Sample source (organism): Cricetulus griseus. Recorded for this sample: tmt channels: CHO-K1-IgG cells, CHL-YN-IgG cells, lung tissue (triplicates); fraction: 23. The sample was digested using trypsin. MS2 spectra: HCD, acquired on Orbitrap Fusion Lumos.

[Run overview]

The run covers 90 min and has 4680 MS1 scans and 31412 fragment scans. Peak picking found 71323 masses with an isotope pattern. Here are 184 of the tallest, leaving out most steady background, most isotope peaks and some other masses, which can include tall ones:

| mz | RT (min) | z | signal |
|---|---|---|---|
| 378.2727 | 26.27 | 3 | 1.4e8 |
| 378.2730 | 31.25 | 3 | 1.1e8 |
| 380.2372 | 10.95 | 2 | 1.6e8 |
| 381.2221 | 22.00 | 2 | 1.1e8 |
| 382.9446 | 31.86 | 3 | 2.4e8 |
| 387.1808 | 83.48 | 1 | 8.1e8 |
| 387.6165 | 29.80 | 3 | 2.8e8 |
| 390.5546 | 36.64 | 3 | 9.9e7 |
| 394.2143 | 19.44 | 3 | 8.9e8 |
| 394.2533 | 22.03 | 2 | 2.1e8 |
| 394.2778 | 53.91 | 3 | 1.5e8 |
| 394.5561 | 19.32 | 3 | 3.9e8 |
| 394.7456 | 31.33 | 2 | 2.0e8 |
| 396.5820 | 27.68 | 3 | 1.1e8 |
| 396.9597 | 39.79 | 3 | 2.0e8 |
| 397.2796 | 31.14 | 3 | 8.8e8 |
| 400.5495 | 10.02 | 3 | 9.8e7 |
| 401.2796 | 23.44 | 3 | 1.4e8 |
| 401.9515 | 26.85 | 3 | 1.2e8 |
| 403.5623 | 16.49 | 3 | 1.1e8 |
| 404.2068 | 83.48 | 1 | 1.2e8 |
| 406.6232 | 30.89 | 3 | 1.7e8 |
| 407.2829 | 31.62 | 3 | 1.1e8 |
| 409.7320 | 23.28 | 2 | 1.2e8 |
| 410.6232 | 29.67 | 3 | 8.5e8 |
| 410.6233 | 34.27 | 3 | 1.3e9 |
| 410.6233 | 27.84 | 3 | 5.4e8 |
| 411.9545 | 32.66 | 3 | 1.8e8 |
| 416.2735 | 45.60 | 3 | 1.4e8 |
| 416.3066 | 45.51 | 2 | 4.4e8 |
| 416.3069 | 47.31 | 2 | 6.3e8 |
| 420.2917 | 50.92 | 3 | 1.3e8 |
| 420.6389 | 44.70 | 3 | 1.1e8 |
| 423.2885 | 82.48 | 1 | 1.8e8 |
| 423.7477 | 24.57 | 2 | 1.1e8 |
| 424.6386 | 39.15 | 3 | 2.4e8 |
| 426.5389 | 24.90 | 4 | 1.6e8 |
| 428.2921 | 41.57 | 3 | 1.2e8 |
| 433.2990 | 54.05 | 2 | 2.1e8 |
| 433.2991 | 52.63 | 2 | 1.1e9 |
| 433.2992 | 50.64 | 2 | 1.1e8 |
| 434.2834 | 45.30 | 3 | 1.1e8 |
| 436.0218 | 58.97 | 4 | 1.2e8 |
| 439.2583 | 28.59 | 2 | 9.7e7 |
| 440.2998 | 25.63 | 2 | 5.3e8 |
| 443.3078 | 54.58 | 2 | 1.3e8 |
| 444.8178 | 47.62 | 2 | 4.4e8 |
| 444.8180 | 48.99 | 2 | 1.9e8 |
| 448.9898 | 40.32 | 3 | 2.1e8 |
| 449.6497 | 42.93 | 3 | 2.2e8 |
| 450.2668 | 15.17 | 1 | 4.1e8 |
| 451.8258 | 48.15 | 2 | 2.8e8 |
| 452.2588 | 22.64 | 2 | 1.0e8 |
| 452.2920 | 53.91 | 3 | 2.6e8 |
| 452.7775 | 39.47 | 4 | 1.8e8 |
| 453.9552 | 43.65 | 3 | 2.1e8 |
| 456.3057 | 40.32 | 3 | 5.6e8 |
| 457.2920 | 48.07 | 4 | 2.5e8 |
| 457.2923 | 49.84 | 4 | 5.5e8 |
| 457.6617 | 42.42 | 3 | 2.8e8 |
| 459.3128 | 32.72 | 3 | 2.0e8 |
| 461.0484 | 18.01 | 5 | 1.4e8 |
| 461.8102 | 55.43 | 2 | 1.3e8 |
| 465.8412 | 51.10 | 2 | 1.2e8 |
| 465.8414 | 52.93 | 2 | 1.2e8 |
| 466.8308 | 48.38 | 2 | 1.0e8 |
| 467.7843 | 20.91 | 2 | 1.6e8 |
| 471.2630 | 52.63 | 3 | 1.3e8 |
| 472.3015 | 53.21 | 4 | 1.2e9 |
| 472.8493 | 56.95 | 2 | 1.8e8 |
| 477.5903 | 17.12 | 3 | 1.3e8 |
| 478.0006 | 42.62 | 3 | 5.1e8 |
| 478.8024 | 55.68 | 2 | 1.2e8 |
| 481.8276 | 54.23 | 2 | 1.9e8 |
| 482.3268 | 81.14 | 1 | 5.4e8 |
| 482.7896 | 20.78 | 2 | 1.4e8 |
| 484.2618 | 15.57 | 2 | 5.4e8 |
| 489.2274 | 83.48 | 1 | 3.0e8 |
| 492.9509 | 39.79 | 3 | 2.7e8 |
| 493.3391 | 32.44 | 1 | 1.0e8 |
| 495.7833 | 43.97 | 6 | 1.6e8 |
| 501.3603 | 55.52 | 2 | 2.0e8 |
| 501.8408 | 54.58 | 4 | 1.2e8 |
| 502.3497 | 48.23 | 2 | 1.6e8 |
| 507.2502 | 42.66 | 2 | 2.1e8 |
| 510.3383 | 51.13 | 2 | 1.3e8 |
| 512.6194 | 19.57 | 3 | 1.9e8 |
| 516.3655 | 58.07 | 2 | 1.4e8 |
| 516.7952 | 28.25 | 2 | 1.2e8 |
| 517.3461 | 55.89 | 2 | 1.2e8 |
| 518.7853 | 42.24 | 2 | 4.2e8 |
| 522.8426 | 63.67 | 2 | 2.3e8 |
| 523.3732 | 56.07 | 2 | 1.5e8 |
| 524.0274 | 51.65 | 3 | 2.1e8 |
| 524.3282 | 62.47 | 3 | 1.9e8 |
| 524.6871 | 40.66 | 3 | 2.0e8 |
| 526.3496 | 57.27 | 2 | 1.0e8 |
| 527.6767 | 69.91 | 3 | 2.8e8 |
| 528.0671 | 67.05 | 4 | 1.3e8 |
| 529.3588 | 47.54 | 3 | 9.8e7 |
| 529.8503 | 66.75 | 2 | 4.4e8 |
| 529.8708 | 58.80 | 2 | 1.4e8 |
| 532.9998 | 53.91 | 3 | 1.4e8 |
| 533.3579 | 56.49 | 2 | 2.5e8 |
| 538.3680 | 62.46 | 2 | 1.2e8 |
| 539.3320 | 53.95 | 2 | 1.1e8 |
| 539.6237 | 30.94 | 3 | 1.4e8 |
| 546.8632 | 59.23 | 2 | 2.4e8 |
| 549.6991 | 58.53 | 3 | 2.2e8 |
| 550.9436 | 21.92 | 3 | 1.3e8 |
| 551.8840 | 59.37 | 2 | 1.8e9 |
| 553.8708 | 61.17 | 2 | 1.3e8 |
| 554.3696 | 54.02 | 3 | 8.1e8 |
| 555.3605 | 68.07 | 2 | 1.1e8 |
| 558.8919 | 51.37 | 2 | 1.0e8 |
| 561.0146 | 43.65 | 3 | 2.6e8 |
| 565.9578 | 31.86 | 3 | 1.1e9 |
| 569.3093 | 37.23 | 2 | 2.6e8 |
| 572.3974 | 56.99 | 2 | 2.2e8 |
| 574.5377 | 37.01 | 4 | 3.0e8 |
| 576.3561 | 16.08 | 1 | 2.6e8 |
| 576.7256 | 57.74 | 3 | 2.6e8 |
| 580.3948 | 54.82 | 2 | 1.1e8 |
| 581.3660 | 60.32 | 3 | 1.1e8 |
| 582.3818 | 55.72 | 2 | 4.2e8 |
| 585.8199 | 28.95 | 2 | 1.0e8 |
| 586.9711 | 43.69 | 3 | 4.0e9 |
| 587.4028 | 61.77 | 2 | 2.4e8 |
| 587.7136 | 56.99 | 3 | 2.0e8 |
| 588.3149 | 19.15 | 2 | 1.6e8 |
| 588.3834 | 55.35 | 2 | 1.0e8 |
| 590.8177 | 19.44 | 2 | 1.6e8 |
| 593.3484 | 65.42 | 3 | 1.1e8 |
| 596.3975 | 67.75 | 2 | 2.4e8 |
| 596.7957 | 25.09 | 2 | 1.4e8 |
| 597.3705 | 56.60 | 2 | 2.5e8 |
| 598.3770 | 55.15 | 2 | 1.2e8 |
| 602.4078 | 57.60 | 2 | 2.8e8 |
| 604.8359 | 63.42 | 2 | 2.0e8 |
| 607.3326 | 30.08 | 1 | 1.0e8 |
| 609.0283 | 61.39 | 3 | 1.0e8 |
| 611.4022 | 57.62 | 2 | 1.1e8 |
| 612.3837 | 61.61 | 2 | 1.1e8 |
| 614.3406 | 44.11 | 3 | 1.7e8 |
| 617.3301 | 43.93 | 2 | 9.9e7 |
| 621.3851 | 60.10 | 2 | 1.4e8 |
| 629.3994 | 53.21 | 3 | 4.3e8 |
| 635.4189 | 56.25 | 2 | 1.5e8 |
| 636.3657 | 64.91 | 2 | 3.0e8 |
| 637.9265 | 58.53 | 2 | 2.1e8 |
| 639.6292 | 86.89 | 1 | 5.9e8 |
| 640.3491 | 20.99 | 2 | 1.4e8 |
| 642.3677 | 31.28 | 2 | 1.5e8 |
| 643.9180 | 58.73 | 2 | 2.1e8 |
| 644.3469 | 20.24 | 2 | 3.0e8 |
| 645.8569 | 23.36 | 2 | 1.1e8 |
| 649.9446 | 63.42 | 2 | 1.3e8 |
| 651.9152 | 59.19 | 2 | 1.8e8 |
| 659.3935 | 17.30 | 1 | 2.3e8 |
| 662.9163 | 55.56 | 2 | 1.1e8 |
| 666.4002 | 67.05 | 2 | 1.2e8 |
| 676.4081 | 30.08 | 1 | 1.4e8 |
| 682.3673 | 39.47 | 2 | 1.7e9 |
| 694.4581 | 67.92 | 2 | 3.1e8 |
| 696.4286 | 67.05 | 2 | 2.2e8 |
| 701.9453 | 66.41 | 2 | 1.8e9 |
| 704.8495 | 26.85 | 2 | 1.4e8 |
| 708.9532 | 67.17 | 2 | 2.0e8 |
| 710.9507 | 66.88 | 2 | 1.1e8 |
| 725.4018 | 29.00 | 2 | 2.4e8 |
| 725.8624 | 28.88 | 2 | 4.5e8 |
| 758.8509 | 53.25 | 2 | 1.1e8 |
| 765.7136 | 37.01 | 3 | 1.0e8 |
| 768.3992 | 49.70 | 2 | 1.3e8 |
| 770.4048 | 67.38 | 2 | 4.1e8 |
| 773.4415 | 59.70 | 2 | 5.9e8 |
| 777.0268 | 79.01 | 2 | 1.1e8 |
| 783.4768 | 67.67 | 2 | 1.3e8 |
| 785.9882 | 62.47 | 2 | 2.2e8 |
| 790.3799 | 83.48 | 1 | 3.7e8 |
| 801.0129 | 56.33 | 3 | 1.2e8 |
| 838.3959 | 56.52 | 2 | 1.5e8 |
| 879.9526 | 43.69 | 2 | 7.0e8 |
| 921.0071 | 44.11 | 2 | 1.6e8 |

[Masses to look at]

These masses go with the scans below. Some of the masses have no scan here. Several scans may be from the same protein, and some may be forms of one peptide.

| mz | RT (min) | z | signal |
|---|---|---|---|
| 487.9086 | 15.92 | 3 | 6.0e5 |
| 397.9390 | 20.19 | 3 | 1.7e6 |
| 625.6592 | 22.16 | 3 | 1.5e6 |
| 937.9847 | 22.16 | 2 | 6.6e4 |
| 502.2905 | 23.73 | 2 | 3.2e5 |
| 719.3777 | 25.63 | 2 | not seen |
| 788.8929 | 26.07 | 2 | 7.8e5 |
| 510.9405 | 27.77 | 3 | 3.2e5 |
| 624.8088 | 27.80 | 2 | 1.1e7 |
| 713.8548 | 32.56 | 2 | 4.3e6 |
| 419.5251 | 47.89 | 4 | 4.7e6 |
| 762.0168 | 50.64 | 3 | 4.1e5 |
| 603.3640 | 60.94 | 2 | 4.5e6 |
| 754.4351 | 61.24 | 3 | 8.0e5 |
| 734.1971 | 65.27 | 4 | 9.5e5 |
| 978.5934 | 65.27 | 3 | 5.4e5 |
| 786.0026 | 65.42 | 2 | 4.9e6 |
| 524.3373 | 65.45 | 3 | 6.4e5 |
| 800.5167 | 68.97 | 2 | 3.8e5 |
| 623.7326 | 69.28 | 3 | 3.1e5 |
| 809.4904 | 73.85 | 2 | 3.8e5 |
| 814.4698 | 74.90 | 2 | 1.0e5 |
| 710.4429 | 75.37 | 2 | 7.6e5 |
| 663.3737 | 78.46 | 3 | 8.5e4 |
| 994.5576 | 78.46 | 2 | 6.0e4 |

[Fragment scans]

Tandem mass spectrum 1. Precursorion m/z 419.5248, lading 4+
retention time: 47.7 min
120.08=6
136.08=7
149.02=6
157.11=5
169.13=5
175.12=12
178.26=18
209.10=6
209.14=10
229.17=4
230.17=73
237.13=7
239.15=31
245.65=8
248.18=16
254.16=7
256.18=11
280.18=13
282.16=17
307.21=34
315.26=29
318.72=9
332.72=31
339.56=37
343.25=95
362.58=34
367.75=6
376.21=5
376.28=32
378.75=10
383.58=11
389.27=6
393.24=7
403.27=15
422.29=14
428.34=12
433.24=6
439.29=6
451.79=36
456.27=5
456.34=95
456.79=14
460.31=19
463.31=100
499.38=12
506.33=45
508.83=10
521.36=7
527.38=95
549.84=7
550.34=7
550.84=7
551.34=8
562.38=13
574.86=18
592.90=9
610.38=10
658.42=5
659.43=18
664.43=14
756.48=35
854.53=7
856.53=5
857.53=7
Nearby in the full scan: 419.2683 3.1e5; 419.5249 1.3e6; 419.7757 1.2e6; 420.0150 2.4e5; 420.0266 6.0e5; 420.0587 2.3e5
What it could be:
1. (tmt)-LLAHVRPPVSK(tmt) (99%)
Protein: ATP-dependent 6-phosphofructokinase (Pfkm, A0A061IK94)
Assigned peaks: 376.28 y1; 463.31 y2; 562.38 y3; 659.43 y4; 756.48 y5; 378.75 y5++; 456.79 y6++; 506.33 y7++; 574.86 y8++; 383.58 y8+++; 610.38 y9++; 343.25 b1; 456.34 b2; 527.38 b3; 664.43 b4; 332.72 b4++; 460.31 b6++; 307.21 b6+++; 508.83 b7++; 339.56 b7+++; 451.79 b6-NH3++; 315.26 a1; 428.34 a2; 499.38 a3; 209.10 internal AH; 209.14 internal HV-CO; 237.13 internal HV; 254.16 internal RP; 256.18 internal VR; 393.24 internal HVR; 230.17 cleaved tag

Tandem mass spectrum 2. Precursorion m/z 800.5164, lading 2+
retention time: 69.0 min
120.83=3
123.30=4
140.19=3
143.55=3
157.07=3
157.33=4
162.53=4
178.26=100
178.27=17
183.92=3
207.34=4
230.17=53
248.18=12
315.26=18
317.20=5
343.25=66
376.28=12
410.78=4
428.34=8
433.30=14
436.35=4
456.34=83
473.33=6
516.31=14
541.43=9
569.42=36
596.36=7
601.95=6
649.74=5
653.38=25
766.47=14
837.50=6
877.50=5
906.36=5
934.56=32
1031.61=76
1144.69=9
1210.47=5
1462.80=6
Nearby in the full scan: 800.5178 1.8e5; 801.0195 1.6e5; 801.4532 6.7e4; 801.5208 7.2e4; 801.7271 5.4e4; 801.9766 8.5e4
What it could be:
1. (tmt)-LIIPPALGYGK(tmt) (99%)
Protein: peptidylprolyl isomerase (Fkbp14, A0A9J7KCM6)
Assigned peaks: 376.28 y1; 433.30 y2; 596.36 y3; 653.38 y4; 766.47 y5; 837.50 y6; 934.56 y7; 1031.61 y8; 516.31 y8++; 1144.69 y9; 343.25 b1; 456.34 b2; 569.42 b3; 315.26 a1; 428.34 a2; 541.43 a3; 230.17 cleaved tag

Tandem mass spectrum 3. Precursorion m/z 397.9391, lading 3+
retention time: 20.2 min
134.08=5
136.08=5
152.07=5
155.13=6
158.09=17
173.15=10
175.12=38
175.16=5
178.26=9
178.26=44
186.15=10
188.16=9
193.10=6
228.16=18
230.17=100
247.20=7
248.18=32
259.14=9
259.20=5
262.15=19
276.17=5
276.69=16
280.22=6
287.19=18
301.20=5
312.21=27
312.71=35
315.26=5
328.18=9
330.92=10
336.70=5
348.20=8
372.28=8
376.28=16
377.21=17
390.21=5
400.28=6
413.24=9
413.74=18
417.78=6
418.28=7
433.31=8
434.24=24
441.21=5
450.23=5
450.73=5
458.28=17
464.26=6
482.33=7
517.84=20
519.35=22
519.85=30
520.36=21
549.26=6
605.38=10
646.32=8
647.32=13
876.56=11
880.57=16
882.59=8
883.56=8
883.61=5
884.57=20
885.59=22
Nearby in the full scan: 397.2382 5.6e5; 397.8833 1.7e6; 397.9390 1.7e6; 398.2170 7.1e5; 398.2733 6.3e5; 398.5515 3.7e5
What it could be: unassigned

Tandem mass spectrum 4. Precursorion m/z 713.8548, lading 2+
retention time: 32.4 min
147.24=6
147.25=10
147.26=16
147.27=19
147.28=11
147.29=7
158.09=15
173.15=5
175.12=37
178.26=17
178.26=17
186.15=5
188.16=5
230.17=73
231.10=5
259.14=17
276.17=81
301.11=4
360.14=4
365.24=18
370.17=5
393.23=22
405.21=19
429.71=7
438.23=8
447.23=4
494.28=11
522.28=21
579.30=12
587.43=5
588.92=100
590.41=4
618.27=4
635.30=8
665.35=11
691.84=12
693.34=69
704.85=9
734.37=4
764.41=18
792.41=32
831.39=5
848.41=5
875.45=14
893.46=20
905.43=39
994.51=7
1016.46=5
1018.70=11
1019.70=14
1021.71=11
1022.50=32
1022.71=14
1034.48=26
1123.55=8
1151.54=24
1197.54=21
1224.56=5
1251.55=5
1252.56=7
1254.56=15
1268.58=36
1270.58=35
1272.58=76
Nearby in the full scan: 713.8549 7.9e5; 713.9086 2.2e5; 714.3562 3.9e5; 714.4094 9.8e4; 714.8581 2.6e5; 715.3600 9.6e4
What it could be:
1. (tmt)-YEGNVTEETR (99%)
Protein: Activating signal cointegrator 1 complex subunit 3 (Dhx37, A0A8C2MBM7)
Assigned peaks: 175.12 y1; 276.17 y2; 405.21 y3; 635.30 y5; 734.37 y6; 848.41 y7; 905.43 y8; 1034.48 y9; 393.23 b1; 522.28 b2; 579.30 b3; 693.34 b4; 792.41 b5; 893.46 b6; 1022.50 b7; 1151.54 b8; 158.09 y1-NH3; 259.14 y2-NH3; 618.27 y5-NH3; 831.39 y7-NH3; 1016.46 y9-H2O; 875.45 b6-H2O; 365.24 a1; 494.28 a2; 665.35 a4; 764.41 a5; 994.51 a7; 1123.55 a8; 704.85 p-H2O++; 231.10 internal TE; 301.11 internal EGN; 360.14 internal TEE; 230.17 cleaved tag

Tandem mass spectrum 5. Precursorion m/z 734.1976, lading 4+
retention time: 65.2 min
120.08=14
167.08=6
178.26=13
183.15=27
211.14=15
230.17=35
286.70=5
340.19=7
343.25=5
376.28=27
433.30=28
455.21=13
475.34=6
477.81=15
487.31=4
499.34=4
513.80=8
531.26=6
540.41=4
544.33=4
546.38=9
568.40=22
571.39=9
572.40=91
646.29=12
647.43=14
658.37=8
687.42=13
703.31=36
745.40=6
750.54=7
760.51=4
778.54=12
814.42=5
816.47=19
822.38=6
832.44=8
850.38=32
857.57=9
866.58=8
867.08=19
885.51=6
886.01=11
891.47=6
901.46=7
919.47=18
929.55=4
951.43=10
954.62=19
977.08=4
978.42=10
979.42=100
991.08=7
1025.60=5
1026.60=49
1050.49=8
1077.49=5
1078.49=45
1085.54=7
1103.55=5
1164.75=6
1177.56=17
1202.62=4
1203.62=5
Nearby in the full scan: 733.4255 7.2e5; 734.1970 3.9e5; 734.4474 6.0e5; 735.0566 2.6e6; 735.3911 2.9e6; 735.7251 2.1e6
What it could be:
1. (tmt)-LGSGNSSSPSVPLK(tmt)PLPPLTLGK(tmt) (99%)
Protein: Integrator complex subunit 12 (Ints12, A0A9J7F5G4)
Assigned peaks: 376.28 y1; 433.30 y2; 546.38 y3; 647.43 y4; 760.51 y5; 857.57 y6; 954.62 y7; 477.81 y7++; 1164.75 y9; 866.58 y12++; 343.25 b1; 487.31 b3; 544.33 b4; 658.37 b5; 745.40 b6; 832.44 b7; 919.47 b8; 1103.55 b10; 1202.62 b11; 885.51 b14++; 814.42 b7-H2O; 901.46 b8-H2O; 1085.54 b10-H2O; 891.47 a8; 568.40 internal PLK(tmt); 778.54 internal PLK(tmt)PL; 230.17 cleaved tag; 886.01 b14++ M+1; 1203.62 b11 M+1
Probable second peptide in the scan: (tmt)-ADDDGFEVVPIEDPVK(tmt), 3+, precursor 735.06. Ions: 475.34 y2; 531.26 b3; 572.40 y3; 646.29 b4; 687.42 y4; 703.31 b5; 816.47 y5; 850.38 b6; 929.55 y6; 979.42 b7; 1026.60 y7; 1078.49 b8; 1177.56 b9

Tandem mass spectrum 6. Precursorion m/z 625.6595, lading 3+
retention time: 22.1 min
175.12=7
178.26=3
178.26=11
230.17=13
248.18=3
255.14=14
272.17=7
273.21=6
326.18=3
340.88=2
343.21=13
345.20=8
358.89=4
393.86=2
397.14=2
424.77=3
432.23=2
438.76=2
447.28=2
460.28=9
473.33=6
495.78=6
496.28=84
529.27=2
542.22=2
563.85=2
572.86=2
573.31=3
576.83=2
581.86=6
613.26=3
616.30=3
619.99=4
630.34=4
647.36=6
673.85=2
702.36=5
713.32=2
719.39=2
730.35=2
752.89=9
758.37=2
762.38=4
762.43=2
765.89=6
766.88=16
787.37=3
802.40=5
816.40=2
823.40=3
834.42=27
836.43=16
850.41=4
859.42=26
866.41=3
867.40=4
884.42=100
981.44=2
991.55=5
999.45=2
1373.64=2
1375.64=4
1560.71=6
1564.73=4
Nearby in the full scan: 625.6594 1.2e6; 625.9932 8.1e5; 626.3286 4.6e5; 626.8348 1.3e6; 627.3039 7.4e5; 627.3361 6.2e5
What it could be:
1. (tmt)-DSSK(tmt)DPGNSGEAPR (99%)
Protein: Serine/threonine-protein kinase MRCK gamma (Cdc42bpg, A0A9J7JDU1)
Assigned peaks: 175.12 y1; 272.17 y2; 343.21 y3; 529.27 y5; 616.30 y6; 730.35 y7; 787.37 y8; 884.42 y9; 999.45 y10; 765.89 y13++; 345.20 b1; 432.23 b2; 438.76 b4++; 991.55 b5; 496.28 b5++; 573.31 b7++; 630.34 b8++; 673.85 b9++; 702.36 b10++; 766.88 b11++; 802.40 b12++; 255.14 y2-NH3; 326.18 y3-NH3; 713.32 y7-NH3; 866.41 y9-H2O; 867.40 y9-NH3; 981.44 y10-H2O; 758.37 b11-NH3++; 619.99 p-NH3+++; 542.22 internal PGNSGE; 647.36 internal SSK(tmt)D; 230.17 cleaved tag

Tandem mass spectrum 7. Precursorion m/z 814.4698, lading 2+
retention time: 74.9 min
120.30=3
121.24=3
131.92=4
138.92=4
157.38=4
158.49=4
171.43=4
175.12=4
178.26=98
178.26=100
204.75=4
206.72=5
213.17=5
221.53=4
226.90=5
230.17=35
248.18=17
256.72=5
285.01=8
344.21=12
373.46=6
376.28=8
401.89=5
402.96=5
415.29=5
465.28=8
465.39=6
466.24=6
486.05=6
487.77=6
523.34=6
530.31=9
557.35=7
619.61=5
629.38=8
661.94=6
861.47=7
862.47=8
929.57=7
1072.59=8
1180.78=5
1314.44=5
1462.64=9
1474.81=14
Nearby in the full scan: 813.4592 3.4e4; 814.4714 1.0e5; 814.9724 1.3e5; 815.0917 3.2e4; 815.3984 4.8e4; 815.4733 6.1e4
What it could be:
1. (tmt)-NVSVMTMIFK(tmt) (90%)
Protein: Translation initiation factor eIF2B subunit epsilon (A0A8C2LPW1)
Assigned peaks: 376.28 y1; 523.34 y2; 344.21 b1; 530.31 b3; 629.38 b4; 861.47 b6; 415.29 a2; 230.17 cleaved tag

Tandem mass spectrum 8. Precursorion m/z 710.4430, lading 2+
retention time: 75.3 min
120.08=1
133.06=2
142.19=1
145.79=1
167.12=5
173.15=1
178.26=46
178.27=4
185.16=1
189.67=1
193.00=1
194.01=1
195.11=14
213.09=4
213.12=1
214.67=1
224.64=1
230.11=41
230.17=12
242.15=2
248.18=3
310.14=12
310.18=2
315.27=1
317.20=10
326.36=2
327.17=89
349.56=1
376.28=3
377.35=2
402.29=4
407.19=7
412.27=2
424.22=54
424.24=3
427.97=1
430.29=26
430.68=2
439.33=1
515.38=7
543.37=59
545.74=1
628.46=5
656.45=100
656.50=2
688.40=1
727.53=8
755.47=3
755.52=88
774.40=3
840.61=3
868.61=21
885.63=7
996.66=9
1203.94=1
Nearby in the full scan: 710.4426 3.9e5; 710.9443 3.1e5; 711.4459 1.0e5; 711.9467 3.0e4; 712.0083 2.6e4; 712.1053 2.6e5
What it could be:
1. (tmt)-SLLLVLQPPPN (99%)
Protein: alpha-mannosidase (I79_003606, G3H0F1)
Assigned peaks: 133.06 y1; 230.11 y2; 327.17 y3; 424.22 y4; 317.20 b1; 430.29 b2; 543.37 b3; 656.45 b4; 755.52 b5; 868.61 b6; 996.66 b7; 213.09 y2-NH3; 310.14 y3-NH3; 407.19 y4-NH3; 412.27 b2-H2O; 402.29 a2; 515.38 a3; 628.46 a4; 727.53 a5; 840.61 a6; 167.12 internal PP-CO; 195.11 internal PP; 242.15 internal LQ; 439.33 internal LLLV; 230.17 cleaved tag

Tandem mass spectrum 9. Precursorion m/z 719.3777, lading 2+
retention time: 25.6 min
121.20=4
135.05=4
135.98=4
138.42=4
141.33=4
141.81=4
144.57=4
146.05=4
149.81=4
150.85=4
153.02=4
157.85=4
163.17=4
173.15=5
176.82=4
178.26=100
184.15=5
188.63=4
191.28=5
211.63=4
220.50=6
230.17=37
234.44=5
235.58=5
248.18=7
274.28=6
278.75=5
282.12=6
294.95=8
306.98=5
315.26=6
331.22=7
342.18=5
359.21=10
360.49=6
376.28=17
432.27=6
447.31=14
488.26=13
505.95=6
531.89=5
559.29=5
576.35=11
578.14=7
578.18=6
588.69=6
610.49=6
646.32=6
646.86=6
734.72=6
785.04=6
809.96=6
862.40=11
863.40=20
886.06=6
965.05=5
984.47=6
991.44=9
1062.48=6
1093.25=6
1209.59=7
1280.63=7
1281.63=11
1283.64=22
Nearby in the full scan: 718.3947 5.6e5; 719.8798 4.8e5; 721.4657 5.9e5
What it could be:
1. (tmt)-EEASTDEAK(tmt) (99%)
Protein: Endoplasmic reticulum junction formation protein lunapark (Lnpk, A0A9J7JKN5)
Assigned peaks: 376.28 y1; 447.31 y2; 576.35 y3; 359.21 b1; 488.26 b2; 559.29 b3; 646.32 b4; 862.40 b6; 991.44 b7; 1062.48 b8; 331.22 a1; 230.17 cleaved tag

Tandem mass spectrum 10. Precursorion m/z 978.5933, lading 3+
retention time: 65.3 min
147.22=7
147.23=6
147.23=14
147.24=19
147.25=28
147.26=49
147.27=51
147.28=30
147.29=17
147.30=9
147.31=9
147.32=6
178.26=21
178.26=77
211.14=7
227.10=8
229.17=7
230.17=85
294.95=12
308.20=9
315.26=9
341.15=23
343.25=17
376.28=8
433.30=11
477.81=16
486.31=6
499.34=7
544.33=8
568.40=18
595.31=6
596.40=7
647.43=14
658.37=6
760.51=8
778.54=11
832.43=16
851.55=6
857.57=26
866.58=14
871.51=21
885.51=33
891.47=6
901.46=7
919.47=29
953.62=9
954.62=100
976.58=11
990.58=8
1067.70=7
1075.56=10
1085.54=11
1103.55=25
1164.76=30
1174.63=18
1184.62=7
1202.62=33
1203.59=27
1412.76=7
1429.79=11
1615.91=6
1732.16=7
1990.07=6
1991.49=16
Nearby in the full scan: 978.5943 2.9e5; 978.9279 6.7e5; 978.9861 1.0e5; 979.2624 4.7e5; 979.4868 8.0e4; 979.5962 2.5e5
Same neutral mass as scan 5, at another charge and at about the same time. Shared peaks include that scan's y2, y4, y5, y6, y7, y7++, y9 and y12++.
What it could be:
1. (tmt)-LGSGNSSSPSVPLK(tmt)PLPPLTLGK(tmt) (99%)
Protein: Integrator complex subunit 12 (Ints12, A0A9J7F5G4)
Assigned peaks: 376.28 y1; 433.30 y2; 647.43 y4; 760.51 y5; 857.57 y6; 954.62 y7; 477.81 y7++; 1067.70 y8; 1164.76 y9; 1732.16 y12; 866.58 y12++; 343.25 b1; 544.33 b4; 658.37 b5; 832.43 b7; 919.47 b8; 1103.55 b10; 1202.62 b11; 1412.76 b13; 885.51 b14++; 990.58 b16++; 901.46 b8-H2O; 1085.54 b10-H2O; 1184.62 b11-H2O; 315.26 a1; 891.47 a8; 1075.56 a10; 1174.63 a11; 308.20 internal PLP; 568.40 internal PLK(tmt); 778.54 internal PLK(tmt)PL; 851.55 internal PSVPLK(tmt); 230.17 cleaved tag

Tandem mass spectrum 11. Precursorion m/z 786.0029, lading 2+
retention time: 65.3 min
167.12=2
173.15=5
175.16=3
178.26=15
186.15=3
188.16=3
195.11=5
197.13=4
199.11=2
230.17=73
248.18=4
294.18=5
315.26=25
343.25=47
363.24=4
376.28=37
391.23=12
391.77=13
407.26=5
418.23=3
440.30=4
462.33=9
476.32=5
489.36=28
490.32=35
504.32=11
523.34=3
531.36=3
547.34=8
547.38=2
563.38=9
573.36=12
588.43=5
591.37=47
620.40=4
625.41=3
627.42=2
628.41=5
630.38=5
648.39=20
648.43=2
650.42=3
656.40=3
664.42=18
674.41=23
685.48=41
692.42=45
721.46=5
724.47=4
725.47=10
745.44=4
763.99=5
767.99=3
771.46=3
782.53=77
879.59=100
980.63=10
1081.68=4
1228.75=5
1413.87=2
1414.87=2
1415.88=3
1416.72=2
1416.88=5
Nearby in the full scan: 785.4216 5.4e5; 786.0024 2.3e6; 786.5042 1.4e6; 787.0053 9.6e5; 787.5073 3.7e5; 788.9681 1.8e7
What it could be:
1. (tmt)-LFTTPPPVIK(tmt) (99%)
Protein: Activating signal cointegrator 1 complex subunit 3 (Dhx37, A0A8C2MBM7)
Assigned peaks: 376.28 y1; 489.36 y2; 588.43 y3; 685.48 y4; 782.53 y5; 391.77 y5++; 879.59 y6; 440.30 y6++; 980.63 y7; 1081.68 y8; 1228.75 y9; 343.25 b1; 490.32 b2; 591.37 b3; 692.42 b4; 573.36 b3-H2O; 674.41 b4-H2O; 771.46 b5-H2O; 315.26 a1; 462.33 a2; 563.38 a3; 664.42 a4; 167.12 internal PP-CO; 195.11 internal PP; 197.13 internal PV; 199.11 internal TP; 294.18 internal PPV; 391.23 internal PPPV; 407.26 internal PPVI; 504.32 internal PPPVI; 230.17 cleaved tag

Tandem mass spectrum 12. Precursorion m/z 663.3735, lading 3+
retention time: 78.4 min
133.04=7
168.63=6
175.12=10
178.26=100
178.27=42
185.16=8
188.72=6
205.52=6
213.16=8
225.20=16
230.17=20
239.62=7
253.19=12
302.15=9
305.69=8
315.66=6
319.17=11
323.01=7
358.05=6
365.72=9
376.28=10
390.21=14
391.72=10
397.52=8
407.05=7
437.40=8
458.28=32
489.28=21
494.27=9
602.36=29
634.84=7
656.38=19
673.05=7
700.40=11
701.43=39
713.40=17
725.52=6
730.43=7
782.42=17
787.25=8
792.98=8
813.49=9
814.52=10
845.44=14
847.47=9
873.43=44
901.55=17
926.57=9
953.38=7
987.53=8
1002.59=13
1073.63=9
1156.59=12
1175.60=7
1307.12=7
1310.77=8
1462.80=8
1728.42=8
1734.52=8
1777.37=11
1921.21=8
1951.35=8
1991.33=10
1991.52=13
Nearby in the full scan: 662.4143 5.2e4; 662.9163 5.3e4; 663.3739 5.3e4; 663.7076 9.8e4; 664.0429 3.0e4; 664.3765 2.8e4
What it could be:
1. (tmt)-LDPTGC(cam)LTSLVLVASGR (99%)
Protein: alpha-mannosidase (I79_003606, G3H0F1)
Assigned peaks: 175.12 y1; 319.17 y3; 390.21 y4; 489.28 y5; 602.36 y6; 701.43 y7; 814.52 y8; 901.55 y9; 1002.59 y10; 458.28 b2; 656.38 b4; 713.40 b5; 873.43 b6; 302.15 y3-NH3; 1156.59 b9-H2O; 845.44 a6; 133.04 Imm-C(cam); 230.17 cleaved tag

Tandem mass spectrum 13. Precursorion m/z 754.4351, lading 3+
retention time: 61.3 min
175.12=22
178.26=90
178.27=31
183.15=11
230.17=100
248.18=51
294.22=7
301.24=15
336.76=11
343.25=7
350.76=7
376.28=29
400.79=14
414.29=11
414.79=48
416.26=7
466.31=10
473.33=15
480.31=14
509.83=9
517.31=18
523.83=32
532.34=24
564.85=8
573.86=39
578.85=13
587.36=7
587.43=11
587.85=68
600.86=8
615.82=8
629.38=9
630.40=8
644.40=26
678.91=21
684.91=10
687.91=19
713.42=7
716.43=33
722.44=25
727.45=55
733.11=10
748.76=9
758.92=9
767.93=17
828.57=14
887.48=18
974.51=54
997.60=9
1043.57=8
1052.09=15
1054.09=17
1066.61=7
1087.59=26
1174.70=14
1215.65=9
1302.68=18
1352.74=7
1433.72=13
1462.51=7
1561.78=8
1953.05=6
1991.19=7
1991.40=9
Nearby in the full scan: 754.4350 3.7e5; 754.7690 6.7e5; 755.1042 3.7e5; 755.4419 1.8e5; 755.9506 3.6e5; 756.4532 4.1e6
What it could be:
1. (tmt)-K(tmt)LQMSQLSC(cam)PITALGR (99%)
Protein: Activating signal cointegrator 1 complex subunit 3 (Dhx37, A0A8C2MBM7)
Assigned peaks: 175.12 y1; 416.26 y4; 517.31 y5; 630.40 y6; 727.45 y7; 887.48 y8; 974.51 y9; 1087.59 y10; 1215.65 y11; 1302.68 y12; 1433.72 y13; 1561.78 y14; 587.43 b1; 294.22 b1++; 350.76 b2++; 828.57 b3; 414.79 b3++; 480.31 b4++; 523.83 b5++; 1174.70 b6; 587.85 b6++; 644.40 b7++; 687.91 b8++; 767.93 b9++; 578.85 b6-H2O++; 678.91 b8-H2O++; 758.92 b9-H2O++; 748.76 p-NH3+++; 230.17 cleaved tag

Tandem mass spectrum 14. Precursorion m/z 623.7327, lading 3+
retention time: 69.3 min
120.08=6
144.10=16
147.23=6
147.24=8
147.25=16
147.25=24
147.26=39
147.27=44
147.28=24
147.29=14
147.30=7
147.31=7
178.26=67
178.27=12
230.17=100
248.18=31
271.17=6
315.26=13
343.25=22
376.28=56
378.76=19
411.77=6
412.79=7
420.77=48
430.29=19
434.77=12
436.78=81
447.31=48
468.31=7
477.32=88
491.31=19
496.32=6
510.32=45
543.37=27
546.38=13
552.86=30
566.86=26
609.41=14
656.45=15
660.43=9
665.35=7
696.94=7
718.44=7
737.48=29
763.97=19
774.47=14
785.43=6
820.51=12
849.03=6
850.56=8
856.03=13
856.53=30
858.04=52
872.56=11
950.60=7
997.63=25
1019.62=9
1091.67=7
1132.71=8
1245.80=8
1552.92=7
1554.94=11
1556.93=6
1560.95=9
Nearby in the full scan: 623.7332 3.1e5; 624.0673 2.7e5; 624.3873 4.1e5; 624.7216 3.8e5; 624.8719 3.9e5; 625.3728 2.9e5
What it could be:
1. (tmt)-IGK(tmt)DFILFTK(tmt) (99%)
Protein: MORC family CW-type zinc finger protein 2B-like protein (H671_1g2944, A0A061IPB8)
Assigned peaks: 376.28 y1; 737.48 y4; 850.56 y5; 997.63 y6; 763.97 y9++; 343.25 b1; 872.56 b4; 436.78 b4++; 1019.62 b5; 510.32 b5++; 1132.71 b6; 566.86 b6++; 1245.80 b7; 696.94 b8++; 315.26 a1; 120.08 Imm-F; 230.17 cleaved tag

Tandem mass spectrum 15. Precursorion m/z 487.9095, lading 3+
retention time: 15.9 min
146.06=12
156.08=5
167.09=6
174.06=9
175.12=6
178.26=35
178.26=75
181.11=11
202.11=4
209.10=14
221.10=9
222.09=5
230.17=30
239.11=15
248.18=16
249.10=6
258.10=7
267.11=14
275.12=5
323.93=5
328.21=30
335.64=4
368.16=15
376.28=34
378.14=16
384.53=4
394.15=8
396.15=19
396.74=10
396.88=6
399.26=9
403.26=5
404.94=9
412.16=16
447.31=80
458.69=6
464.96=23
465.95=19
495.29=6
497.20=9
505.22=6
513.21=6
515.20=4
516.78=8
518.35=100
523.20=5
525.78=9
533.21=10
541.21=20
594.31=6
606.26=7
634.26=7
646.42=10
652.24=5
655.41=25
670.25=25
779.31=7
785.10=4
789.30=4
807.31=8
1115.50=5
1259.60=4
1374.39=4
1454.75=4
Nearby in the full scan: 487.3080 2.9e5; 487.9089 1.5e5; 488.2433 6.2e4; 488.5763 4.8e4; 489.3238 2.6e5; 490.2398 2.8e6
What it could be:
1. (ac)-MTHEEHHAAK(tmt) (99%)
Protein: ATP-dependent 6-phosphofructokinase (Pfkm, A0A061IK94)
Assigned peaks: 376.28 y1; 447.31 y2; 518.35 y3; 655.41 y4; 328.21 y4++; 396.74 y5++; 525.78 y7++; 594.31 y8++; 174.06 b1; 412.16 b3; 541.21 b4; 670.25 b5; 807.31 b6; 516.78 y7-H2O++; 394.15 b3-H2O; 523.20 b4-H2O; 652.24 b5-H2O; 789.30 b6-H2O; 146.06 a1; 513.21 a4; 779.31 a6; 181.11 internal HA-CO; 209.10 internal HA; 221.10 internal TH-H2O; 239.11 internal TH; 249.10 internal HE-H2O; 267.11 internal HE; 275.12 internal HH; 368.16 internal THE; 378.14 internal HEE-H2O; 396.15 internal HEE; 497.20 internal THEE; 533.21 internal HEEH; 230.17 cleaved tag

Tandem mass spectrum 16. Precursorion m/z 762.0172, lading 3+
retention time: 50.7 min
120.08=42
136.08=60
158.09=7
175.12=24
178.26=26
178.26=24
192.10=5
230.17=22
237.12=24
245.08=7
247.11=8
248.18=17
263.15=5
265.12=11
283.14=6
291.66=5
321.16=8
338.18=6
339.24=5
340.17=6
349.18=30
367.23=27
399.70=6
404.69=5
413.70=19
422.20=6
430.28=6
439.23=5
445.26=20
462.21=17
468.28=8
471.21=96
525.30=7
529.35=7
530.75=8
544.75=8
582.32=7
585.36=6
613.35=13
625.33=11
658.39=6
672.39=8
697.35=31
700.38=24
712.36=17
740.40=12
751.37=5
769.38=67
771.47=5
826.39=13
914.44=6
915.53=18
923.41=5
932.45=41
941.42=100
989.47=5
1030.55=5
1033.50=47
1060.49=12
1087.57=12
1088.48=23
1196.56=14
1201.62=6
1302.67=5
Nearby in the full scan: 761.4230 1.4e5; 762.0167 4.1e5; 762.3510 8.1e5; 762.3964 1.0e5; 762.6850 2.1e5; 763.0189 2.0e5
What it could be:
1. (tmt)-HTGGDEDFYTYGSSVTYR (99%)
Protein: 6-phosphofructo-2-kinase/fructose-2,6-bisphosphatase 2 (I79_003367, G3GZR7)
Assigned peaks: 175.12 y1; 338.18 y2; 439.23 y3; 625.33 y5; 712.36 y6; 769.38 y7; 932.45 y8; 1033.50 y9; 1196.56 y10; 367.23 b1; 468.28 b2; 525.30 b3; 263.15 b3++; 582.32 b4; 291.66 b4++; 697.35 b5; 349.18 b5++; 826.39 b6; 413.70 b6++; 941.42 b7; 471.21 b7++; 1088.48 b8; 544.75 b8++; 923.41 b15++; 158.09 y1-NH3; 321.16 y2-NH3; 422.20 y3-NH3; 751.37 y7-H2O; 914.44 y8-H2O; 340.17 b5-H2O++; 404.69 b6-H2O++; 462.21 b7-H2O++; 339.24 a1; 1060.49 a8; 237.12 internal YT-CO; 245.08 internal DE; 247.11 internal YT-H2O; 265.12 internal YT; 120.08 Imm-F; 136.08 Imm-Y; 230.17 cleaved tag

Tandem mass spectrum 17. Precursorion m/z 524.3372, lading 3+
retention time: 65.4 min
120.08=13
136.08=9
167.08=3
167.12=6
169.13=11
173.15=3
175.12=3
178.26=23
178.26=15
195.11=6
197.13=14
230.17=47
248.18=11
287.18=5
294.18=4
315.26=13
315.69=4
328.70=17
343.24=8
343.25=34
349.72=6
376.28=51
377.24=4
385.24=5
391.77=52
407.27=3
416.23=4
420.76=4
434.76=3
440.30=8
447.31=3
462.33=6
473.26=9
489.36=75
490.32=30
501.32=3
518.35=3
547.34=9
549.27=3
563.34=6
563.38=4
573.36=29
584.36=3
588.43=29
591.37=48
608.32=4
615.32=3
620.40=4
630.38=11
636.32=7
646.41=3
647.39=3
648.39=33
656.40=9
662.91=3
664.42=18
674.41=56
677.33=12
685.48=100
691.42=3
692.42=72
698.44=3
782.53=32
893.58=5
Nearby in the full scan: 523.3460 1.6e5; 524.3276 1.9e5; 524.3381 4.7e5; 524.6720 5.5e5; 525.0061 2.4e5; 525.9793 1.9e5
Same neutral mass as scan 11, at another charge and at about the same time. Recurring here: that scan's b4, y1, y2, y3, y4, y5, y5++ and y6++.
What it could be:
1. (tmt)-LFTTPPPVIK(tmt) (99%)
Protein: Activating signal cointegrator 1 complex subunit 3 (Dhx37, A0A8C2MBM7)
Assigned peaks: 376.28 y1; 489.36 y2; 588.43 y3; 685.48 y4; 343.24 y4++; 782.53 y5; 391.77 y5++; 440.30 y6++; 343.25 b1; 490.32 b2; 591.37 b3; 692.42 b4; 573.36 b3-H2O; 674.41 b4-H2O; 315.26 a1; 462.33 a2; 563.38 a3; 664.42 a4; 167.12 internal PP-CO; 169.13 internal PV-CO; 195.11 internal PP; 197.13 internal PV; 294.18 internal PPV; 407.27 internal PPVI; 120.08 Imm-F; 230.17 cleaved tag

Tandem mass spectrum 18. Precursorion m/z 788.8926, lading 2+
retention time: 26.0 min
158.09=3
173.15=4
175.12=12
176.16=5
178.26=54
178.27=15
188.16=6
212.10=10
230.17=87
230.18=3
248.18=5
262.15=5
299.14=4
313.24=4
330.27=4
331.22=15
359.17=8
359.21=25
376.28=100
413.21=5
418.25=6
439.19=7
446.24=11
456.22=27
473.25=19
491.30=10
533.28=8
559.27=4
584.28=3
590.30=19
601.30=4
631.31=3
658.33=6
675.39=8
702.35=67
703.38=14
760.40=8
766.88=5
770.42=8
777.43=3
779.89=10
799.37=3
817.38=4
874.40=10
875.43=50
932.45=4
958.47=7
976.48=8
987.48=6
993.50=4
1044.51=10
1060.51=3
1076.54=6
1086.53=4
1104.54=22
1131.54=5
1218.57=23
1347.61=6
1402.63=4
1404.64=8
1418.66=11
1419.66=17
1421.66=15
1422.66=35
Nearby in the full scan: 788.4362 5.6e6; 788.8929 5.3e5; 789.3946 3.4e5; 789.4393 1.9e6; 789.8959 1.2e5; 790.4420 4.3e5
What it could be:
1. (tmt)-ESSGLGDTQPNSR (99%)
Protein: Ligand-dependent corepressor isoform X1 (Lcor, A0A9J7JJT2)
Assigned peaks: 175.12 y1; 262.15 y2; 473.25 y4; 601.30 y5; 702.35 y6; 817.38 y7; 874.40 y8; 987.48 y9; 1044.51 y10; 1131.54 y11; 1218.57 y12; 359.21 b1; 446.24 b2; 533.28 b3; 590.30 b4; 703.38 b5; 760.40 b6; 875.43 b7; 976.48 b8; 1104.54 b9; 158.09 y1-NH3; 359.17 y3-NH3; 456.22 y4-NH3; 584.28 y5-NH3; 799.37 y7-H2O; 958.47 b8-H2O; 1086.53 b9-H2O; 331.22 a1; 418.25 a2; 675.39 a5; 1076.54 a9; 779.89 p-H2O++; 212.10 internal PN; 299.14 internal PNS; 230.17 cleaved tag

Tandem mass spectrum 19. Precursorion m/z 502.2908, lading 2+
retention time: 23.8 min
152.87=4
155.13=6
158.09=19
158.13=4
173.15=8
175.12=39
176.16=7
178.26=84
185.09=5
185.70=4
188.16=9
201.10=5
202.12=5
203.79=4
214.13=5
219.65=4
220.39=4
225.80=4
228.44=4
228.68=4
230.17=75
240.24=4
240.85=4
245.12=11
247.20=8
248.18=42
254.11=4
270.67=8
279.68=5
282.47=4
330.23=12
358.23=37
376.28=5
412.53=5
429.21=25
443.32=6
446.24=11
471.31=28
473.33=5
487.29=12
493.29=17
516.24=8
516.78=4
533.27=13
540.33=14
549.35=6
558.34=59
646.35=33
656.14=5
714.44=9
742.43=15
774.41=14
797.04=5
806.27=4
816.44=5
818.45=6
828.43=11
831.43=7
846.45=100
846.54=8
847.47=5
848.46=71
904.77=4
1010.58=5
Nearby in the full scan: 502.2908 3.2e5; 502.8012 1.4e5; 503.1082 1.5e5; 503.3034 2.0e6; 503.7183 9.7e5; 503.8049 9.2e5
What it could be:
1. (tmt)-QISPSSR (50%)
2. (tmt)-QLSPSSR (25%)
3. another sequence or form (25%)
Protein: alpha-mannosidase (I79_003606, G3H0F1), if the peptide is right
Assigned peaks (first sequence): 175.12 y1; 446.24 y4; 533.27 y5; 646.35 y6; 358.23 b1; 471.31 b2; 558.34 b3; 742.43 b5; 158.09 y1-NH3; 245.12 y2-NH3; 429.21 y4-NH3; 516.24 y5-NH3; 540.33 b3-H2O; 330.23 a1; 443.32 a2; 714.44 a5; 493.29 p-H2O++; 230.17 cleaved tag

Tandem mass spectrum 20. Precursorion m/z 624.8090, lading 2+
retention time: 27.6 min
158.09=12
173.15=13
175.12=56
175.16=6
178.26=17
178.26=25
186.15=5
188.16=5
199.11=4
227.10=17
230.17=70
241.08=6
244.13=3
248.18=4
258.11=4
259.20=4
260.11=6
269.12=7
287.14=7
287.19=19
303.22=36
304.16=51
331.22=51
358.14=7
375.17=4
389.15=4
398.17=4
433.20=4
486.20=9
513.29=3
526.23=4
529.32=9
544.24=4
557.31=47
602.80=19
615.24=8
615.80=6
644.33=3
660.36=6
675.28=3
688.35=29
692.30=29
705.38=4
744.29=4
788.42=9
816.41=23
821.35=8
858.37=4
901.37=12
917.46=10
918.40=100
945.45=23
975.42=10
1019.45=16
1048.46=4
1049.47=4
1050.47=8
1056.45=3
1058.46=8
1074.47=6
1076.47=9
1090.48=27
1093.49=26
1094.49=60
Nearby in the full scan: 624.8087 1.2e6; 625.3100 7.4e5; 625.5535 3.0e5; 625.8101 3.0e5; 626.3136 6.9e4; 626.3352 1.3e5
What it could be:
1. (tmt)-TPEMQEER (99%)
Protein: Activating signal cointegrator 1 complex subunit 3 (Dhx37, A0A8C2MBM7)
Assigned peaks: 175.12 y1; 304.16 y2; 433.20 y3; 692.30 y5; 821.35 y6; 918.40 y7; 331.22 b1; 557.31 b3; 688.35 b4; 816.41 b5; 945.45 b6; 158.09 y1-NH3; 287.14 y2-NH3; 544.24 y4-NH3; 675.28 y5-NH3; 901.37 y7-NH3; 303.22 a1; 529.32 a3; 660.36 a4; 788.42 a5; 917.46 a6; 615.80 p-H2O++; 199.11 internal PE-CO; 227.10 internal PE; 258.11 internal QE; 260.11 internal MQ; 358.14 internal PEM; 389.15 internal EMQ; 486.20 internal PEMQ; 615.24 internal PEMQE; 744.29 internal PEMQEE; 230.17 cleaved tag

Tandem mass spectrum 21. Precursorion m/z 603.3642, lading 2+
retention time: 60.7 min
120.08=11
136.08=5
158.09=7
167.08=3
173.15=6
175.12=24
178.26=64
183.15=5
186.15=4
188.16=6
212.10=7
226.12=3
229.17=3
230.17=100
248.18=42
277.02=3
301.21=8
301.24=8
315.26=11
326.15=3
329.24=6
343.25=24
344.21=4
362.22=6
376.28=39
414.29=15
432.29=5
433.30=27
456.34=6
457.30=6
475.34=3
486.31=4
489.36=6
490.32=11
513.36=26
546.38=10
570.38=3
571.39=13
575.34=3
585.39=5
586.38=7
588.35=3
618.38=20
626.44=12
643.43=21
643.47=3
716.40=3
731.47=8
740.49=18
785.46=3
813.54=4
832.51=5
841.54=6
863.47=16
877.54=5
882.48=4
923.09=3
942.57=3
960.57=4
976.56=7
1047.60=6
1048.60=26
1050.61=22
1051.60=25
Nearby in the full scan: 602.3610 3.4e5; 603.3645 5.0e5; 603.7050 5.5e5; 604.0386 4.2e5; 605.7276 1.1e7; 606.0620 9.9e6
What it could be:
1. (tmt)-LFQLTQAR (99%)
Protein: alpha-mannosidase (I79_003606, G3H0F1)
Assigned peaks: 175.12 y1; 588.35 y5; 716.40 y6; 863.47 y7; 343.25 b1; 490.32 b2; 618.38 b3; 731.47 b4; 832.51 b5; 960.57 b6; 158.09 y1-NH3; 942.57 b6-H2O; 315.26 a1; 120.08 Imm-F; 230.17 cleaved tag

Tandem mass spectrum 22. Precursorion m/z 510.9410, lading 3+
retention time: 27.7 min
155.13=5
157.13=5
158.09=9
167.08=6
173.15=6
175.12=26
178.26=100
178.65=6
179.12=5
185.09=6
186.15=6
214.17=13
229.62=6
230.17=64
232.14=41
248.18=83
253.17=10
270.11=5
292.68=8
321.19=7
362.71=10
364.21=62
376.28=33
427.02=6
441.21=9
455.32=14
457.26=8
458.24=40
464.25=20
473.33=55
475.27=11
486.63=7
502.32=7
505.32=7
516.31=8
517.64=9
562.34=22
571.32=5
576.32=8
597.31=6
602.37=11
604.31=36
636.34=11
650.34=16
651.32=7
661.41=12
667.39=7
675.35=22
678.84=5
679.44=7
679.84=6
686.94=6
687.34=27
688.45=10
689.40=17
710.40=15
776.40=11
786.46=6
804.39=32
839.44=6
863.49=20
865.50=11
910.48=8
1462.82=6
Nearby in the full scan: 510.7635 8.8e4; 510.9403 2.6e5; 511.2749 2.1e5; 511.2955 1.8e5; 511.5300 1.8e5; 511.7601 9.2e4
What it could be:
1. (tmt)-SGTEAELRPEGR (99%)
Protein: Serine/threonine-protein kinase MRCK gamma (Cdc42bpg, A0A9J7JDU1)
Assigned peaks: 175.12 y1; 232.14 y2; 458.24 y4; 229.62 y4++; 364.21 y6++; 464.25 y8++; 475.27 b3; 604.31 b4; 675.35 b5; 804.39 b6; 650.34 b10++; 158.09 y1-NH3; 441.21 y4-NH3; 597.31 y5-NH3; 710.40 y6-NH3; 839.44 y7-NH3; 910.48 y8-NH3; 457.26 b3-H2O; 576.32 a4; 776.40 a6; 230.17 cleaved tag

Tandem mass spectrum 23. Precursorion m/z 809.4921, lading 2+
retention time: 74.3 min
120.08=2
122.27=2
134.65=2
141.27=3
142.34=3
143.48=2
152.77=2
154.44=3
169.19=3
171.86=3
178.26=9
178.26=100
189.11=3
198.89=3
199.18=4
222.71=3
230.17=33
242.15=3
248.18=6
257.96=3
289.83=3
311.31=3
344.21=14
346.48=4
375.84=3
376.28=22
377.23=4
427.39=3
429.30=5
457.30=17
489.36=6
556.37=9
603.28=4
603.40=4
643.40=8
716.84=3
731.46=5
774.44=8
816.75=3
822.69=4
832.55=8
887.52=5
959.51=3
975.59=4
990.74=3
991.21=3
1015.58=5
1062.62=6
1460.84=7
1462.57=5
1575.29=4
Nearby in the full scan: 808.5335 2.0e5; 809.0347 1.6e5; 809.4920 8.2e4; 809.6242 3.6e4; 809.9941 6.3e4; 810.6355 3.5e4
What it could be:
1. (tmt)-NLVSMIQNLK(tmt) (99%)
Protein: Receptor-type tyrosine-protein phosphatase C (Ptprc, A0A9J7GZK0)
Assigned peaks: 376.28 y1; 489.36 y2; 603.40 y3; 731.46 y4; 975.59 y6; 1062.62 y7; 344.21 b1; 457.30 b2; 556.37 b3; 643.40 b4; 774.44 b5; 887.52 b6; 1015.58 b7; 429.30 a2; 230.17 cleaved tag

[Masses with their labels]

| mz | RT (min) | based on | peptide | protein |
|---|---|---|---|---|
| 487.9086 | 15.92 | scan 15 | (ac)-MTHEEHHAAK(tmt) | Pfkm |
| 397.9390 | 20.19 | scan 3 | unknown | - |
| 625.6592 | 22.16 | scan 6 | (tmt)-DSSK(tmt)DPGNSGEAPR | Cdc42bpg |
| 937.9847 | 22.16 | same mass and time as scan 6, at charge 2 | (tmt)-DSSK(tmt)DPGNSGEAPR | Cdc42bpg |
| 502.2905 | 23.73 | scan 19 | (tmt)-QISPSSR (only a guess) | alpha-mannosidase (G3H0F1), if the peptide is right |
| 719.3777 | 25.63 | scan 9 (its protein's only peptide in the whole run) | (tmt)-EEASTDEAK(tmt) | Lnpk (rests on one peptide) |
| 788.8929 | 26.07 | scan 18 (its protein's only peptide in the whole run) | (tmt)-ESSGLGDTQPNSR | Lcor (rests on one peptide) |
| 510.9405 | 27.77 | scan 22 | (tmt)-SGTEAELRPEGR | Cdc42bpg |
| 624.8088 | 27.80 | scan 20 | (tmt)-TPEMQEER | Dhx37 |
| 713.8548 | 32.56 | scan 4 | (tmt)-YEGNVTEETR | Dhx37 |
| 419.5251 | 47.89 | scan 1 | (tmt)-LLAHVRPPVSK(tmt) | Pfkm |
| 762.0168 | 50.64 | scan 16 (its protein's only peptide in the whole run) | (tmt)-HTGGDEDFYTYGSSVTYR | 6-phosphofructo-2-kinase/fructose-2,6-bisphosphatase 2 (G3GZR7) (rests on one peptide) |
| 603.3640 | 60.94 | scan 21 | (tmt)-LFQLTQAR | alpha-mannosidase (G3H0F1) |
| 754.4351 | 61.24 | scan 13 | (tmt)-K(tmt)LQMSQLSC(cam)PITALGR | Dhx37 |
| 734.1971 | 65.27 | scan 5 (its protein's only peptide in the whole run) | (tmt)-LGSGNSSSPSVPLK(tmt)PLPPLTLGK(tmt) | Ints12 (rests on one peptide) |
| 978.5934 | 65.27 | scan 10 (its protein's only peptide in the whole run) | (tmt)-LGSGNSSSPSVPLK(tmt)PLPPLTLGK(tmt) | Ints12 (rests on one peptide) |
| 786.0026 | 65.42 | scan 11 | (tmt)-LFTTPPPVIK(tmt) | Dhx37 |
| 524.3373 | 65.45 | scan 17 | (tmt)-LFTTPPPVIK(tmt) | Dhx37 |
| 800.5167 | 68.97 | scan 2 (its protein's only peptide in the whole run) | (tmt)-LIIPPALGYGK(tmt) | Fkbp14 (rests on one peptide) |
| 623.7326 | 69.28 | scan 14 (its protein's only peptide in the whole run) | (tmt)-IGK(tmt)DFILFTK(tmt) | MORC family CW-type zinc finger protein 2B-like protein (A0A061IPB8) (rests on one peptide) |
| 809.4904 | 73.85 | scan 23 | (tmt)-NLVSMIQNLK(tmt) | Ptprc |
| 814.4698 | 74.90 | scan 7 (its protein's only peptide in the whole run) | (tmt)-NVSVMTMIFK(tmt) | Translation initiation factor eIF2B subunit epsilon (A0A8C2LPW1) (rests on one peptide) |
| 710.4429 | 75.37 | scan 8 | (tmt)-SLLLVLQPPPN | alpha-mannosidase (G3H0F1) |
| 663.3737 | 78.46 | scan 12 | (tmt)-LDPTGC(cam)LTSLVLVASGR | alpha-mannosidase (G3H0F1) |
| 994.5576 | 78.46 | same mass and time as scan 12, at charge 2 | (tmt)-LDPTGC(cam)LTSLVLVASGR | alpha-mannosidase (G3H0F1) |

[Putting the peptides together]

- Scans 1 and 15: 2 peptides of ATP-dependent 6-phosphofructokinase (Pfkm, A0A061IK94). These scans cover residues 72-81 and 458-468 of its 851 residues.
- Scans 4, 11, 13, 17 and 20: 4 peptides of Activating signal cointegrator 1 complex subunit 3 (Dhx37, A0A8C2MBM7). These scans cover residues 238-245, 331-340, 418-427 and 753-768 of its 1152 residues.
- Scans 6 and 22: 2 peptides of Serine/threonine-protein kinase MRCK gamma (Cdc42bpg, A0A9J7JDU1). These scans cover residues 827-852 of its 1553 residues.
- Scans 8, 12 and 21: 3 peptides of alpha-mannosidase (I79_003606, G3H0F1). These scans cover residues 196-203, 724-740 and 1083-1093 of its 1093 residues. Scan 19 may belong here too.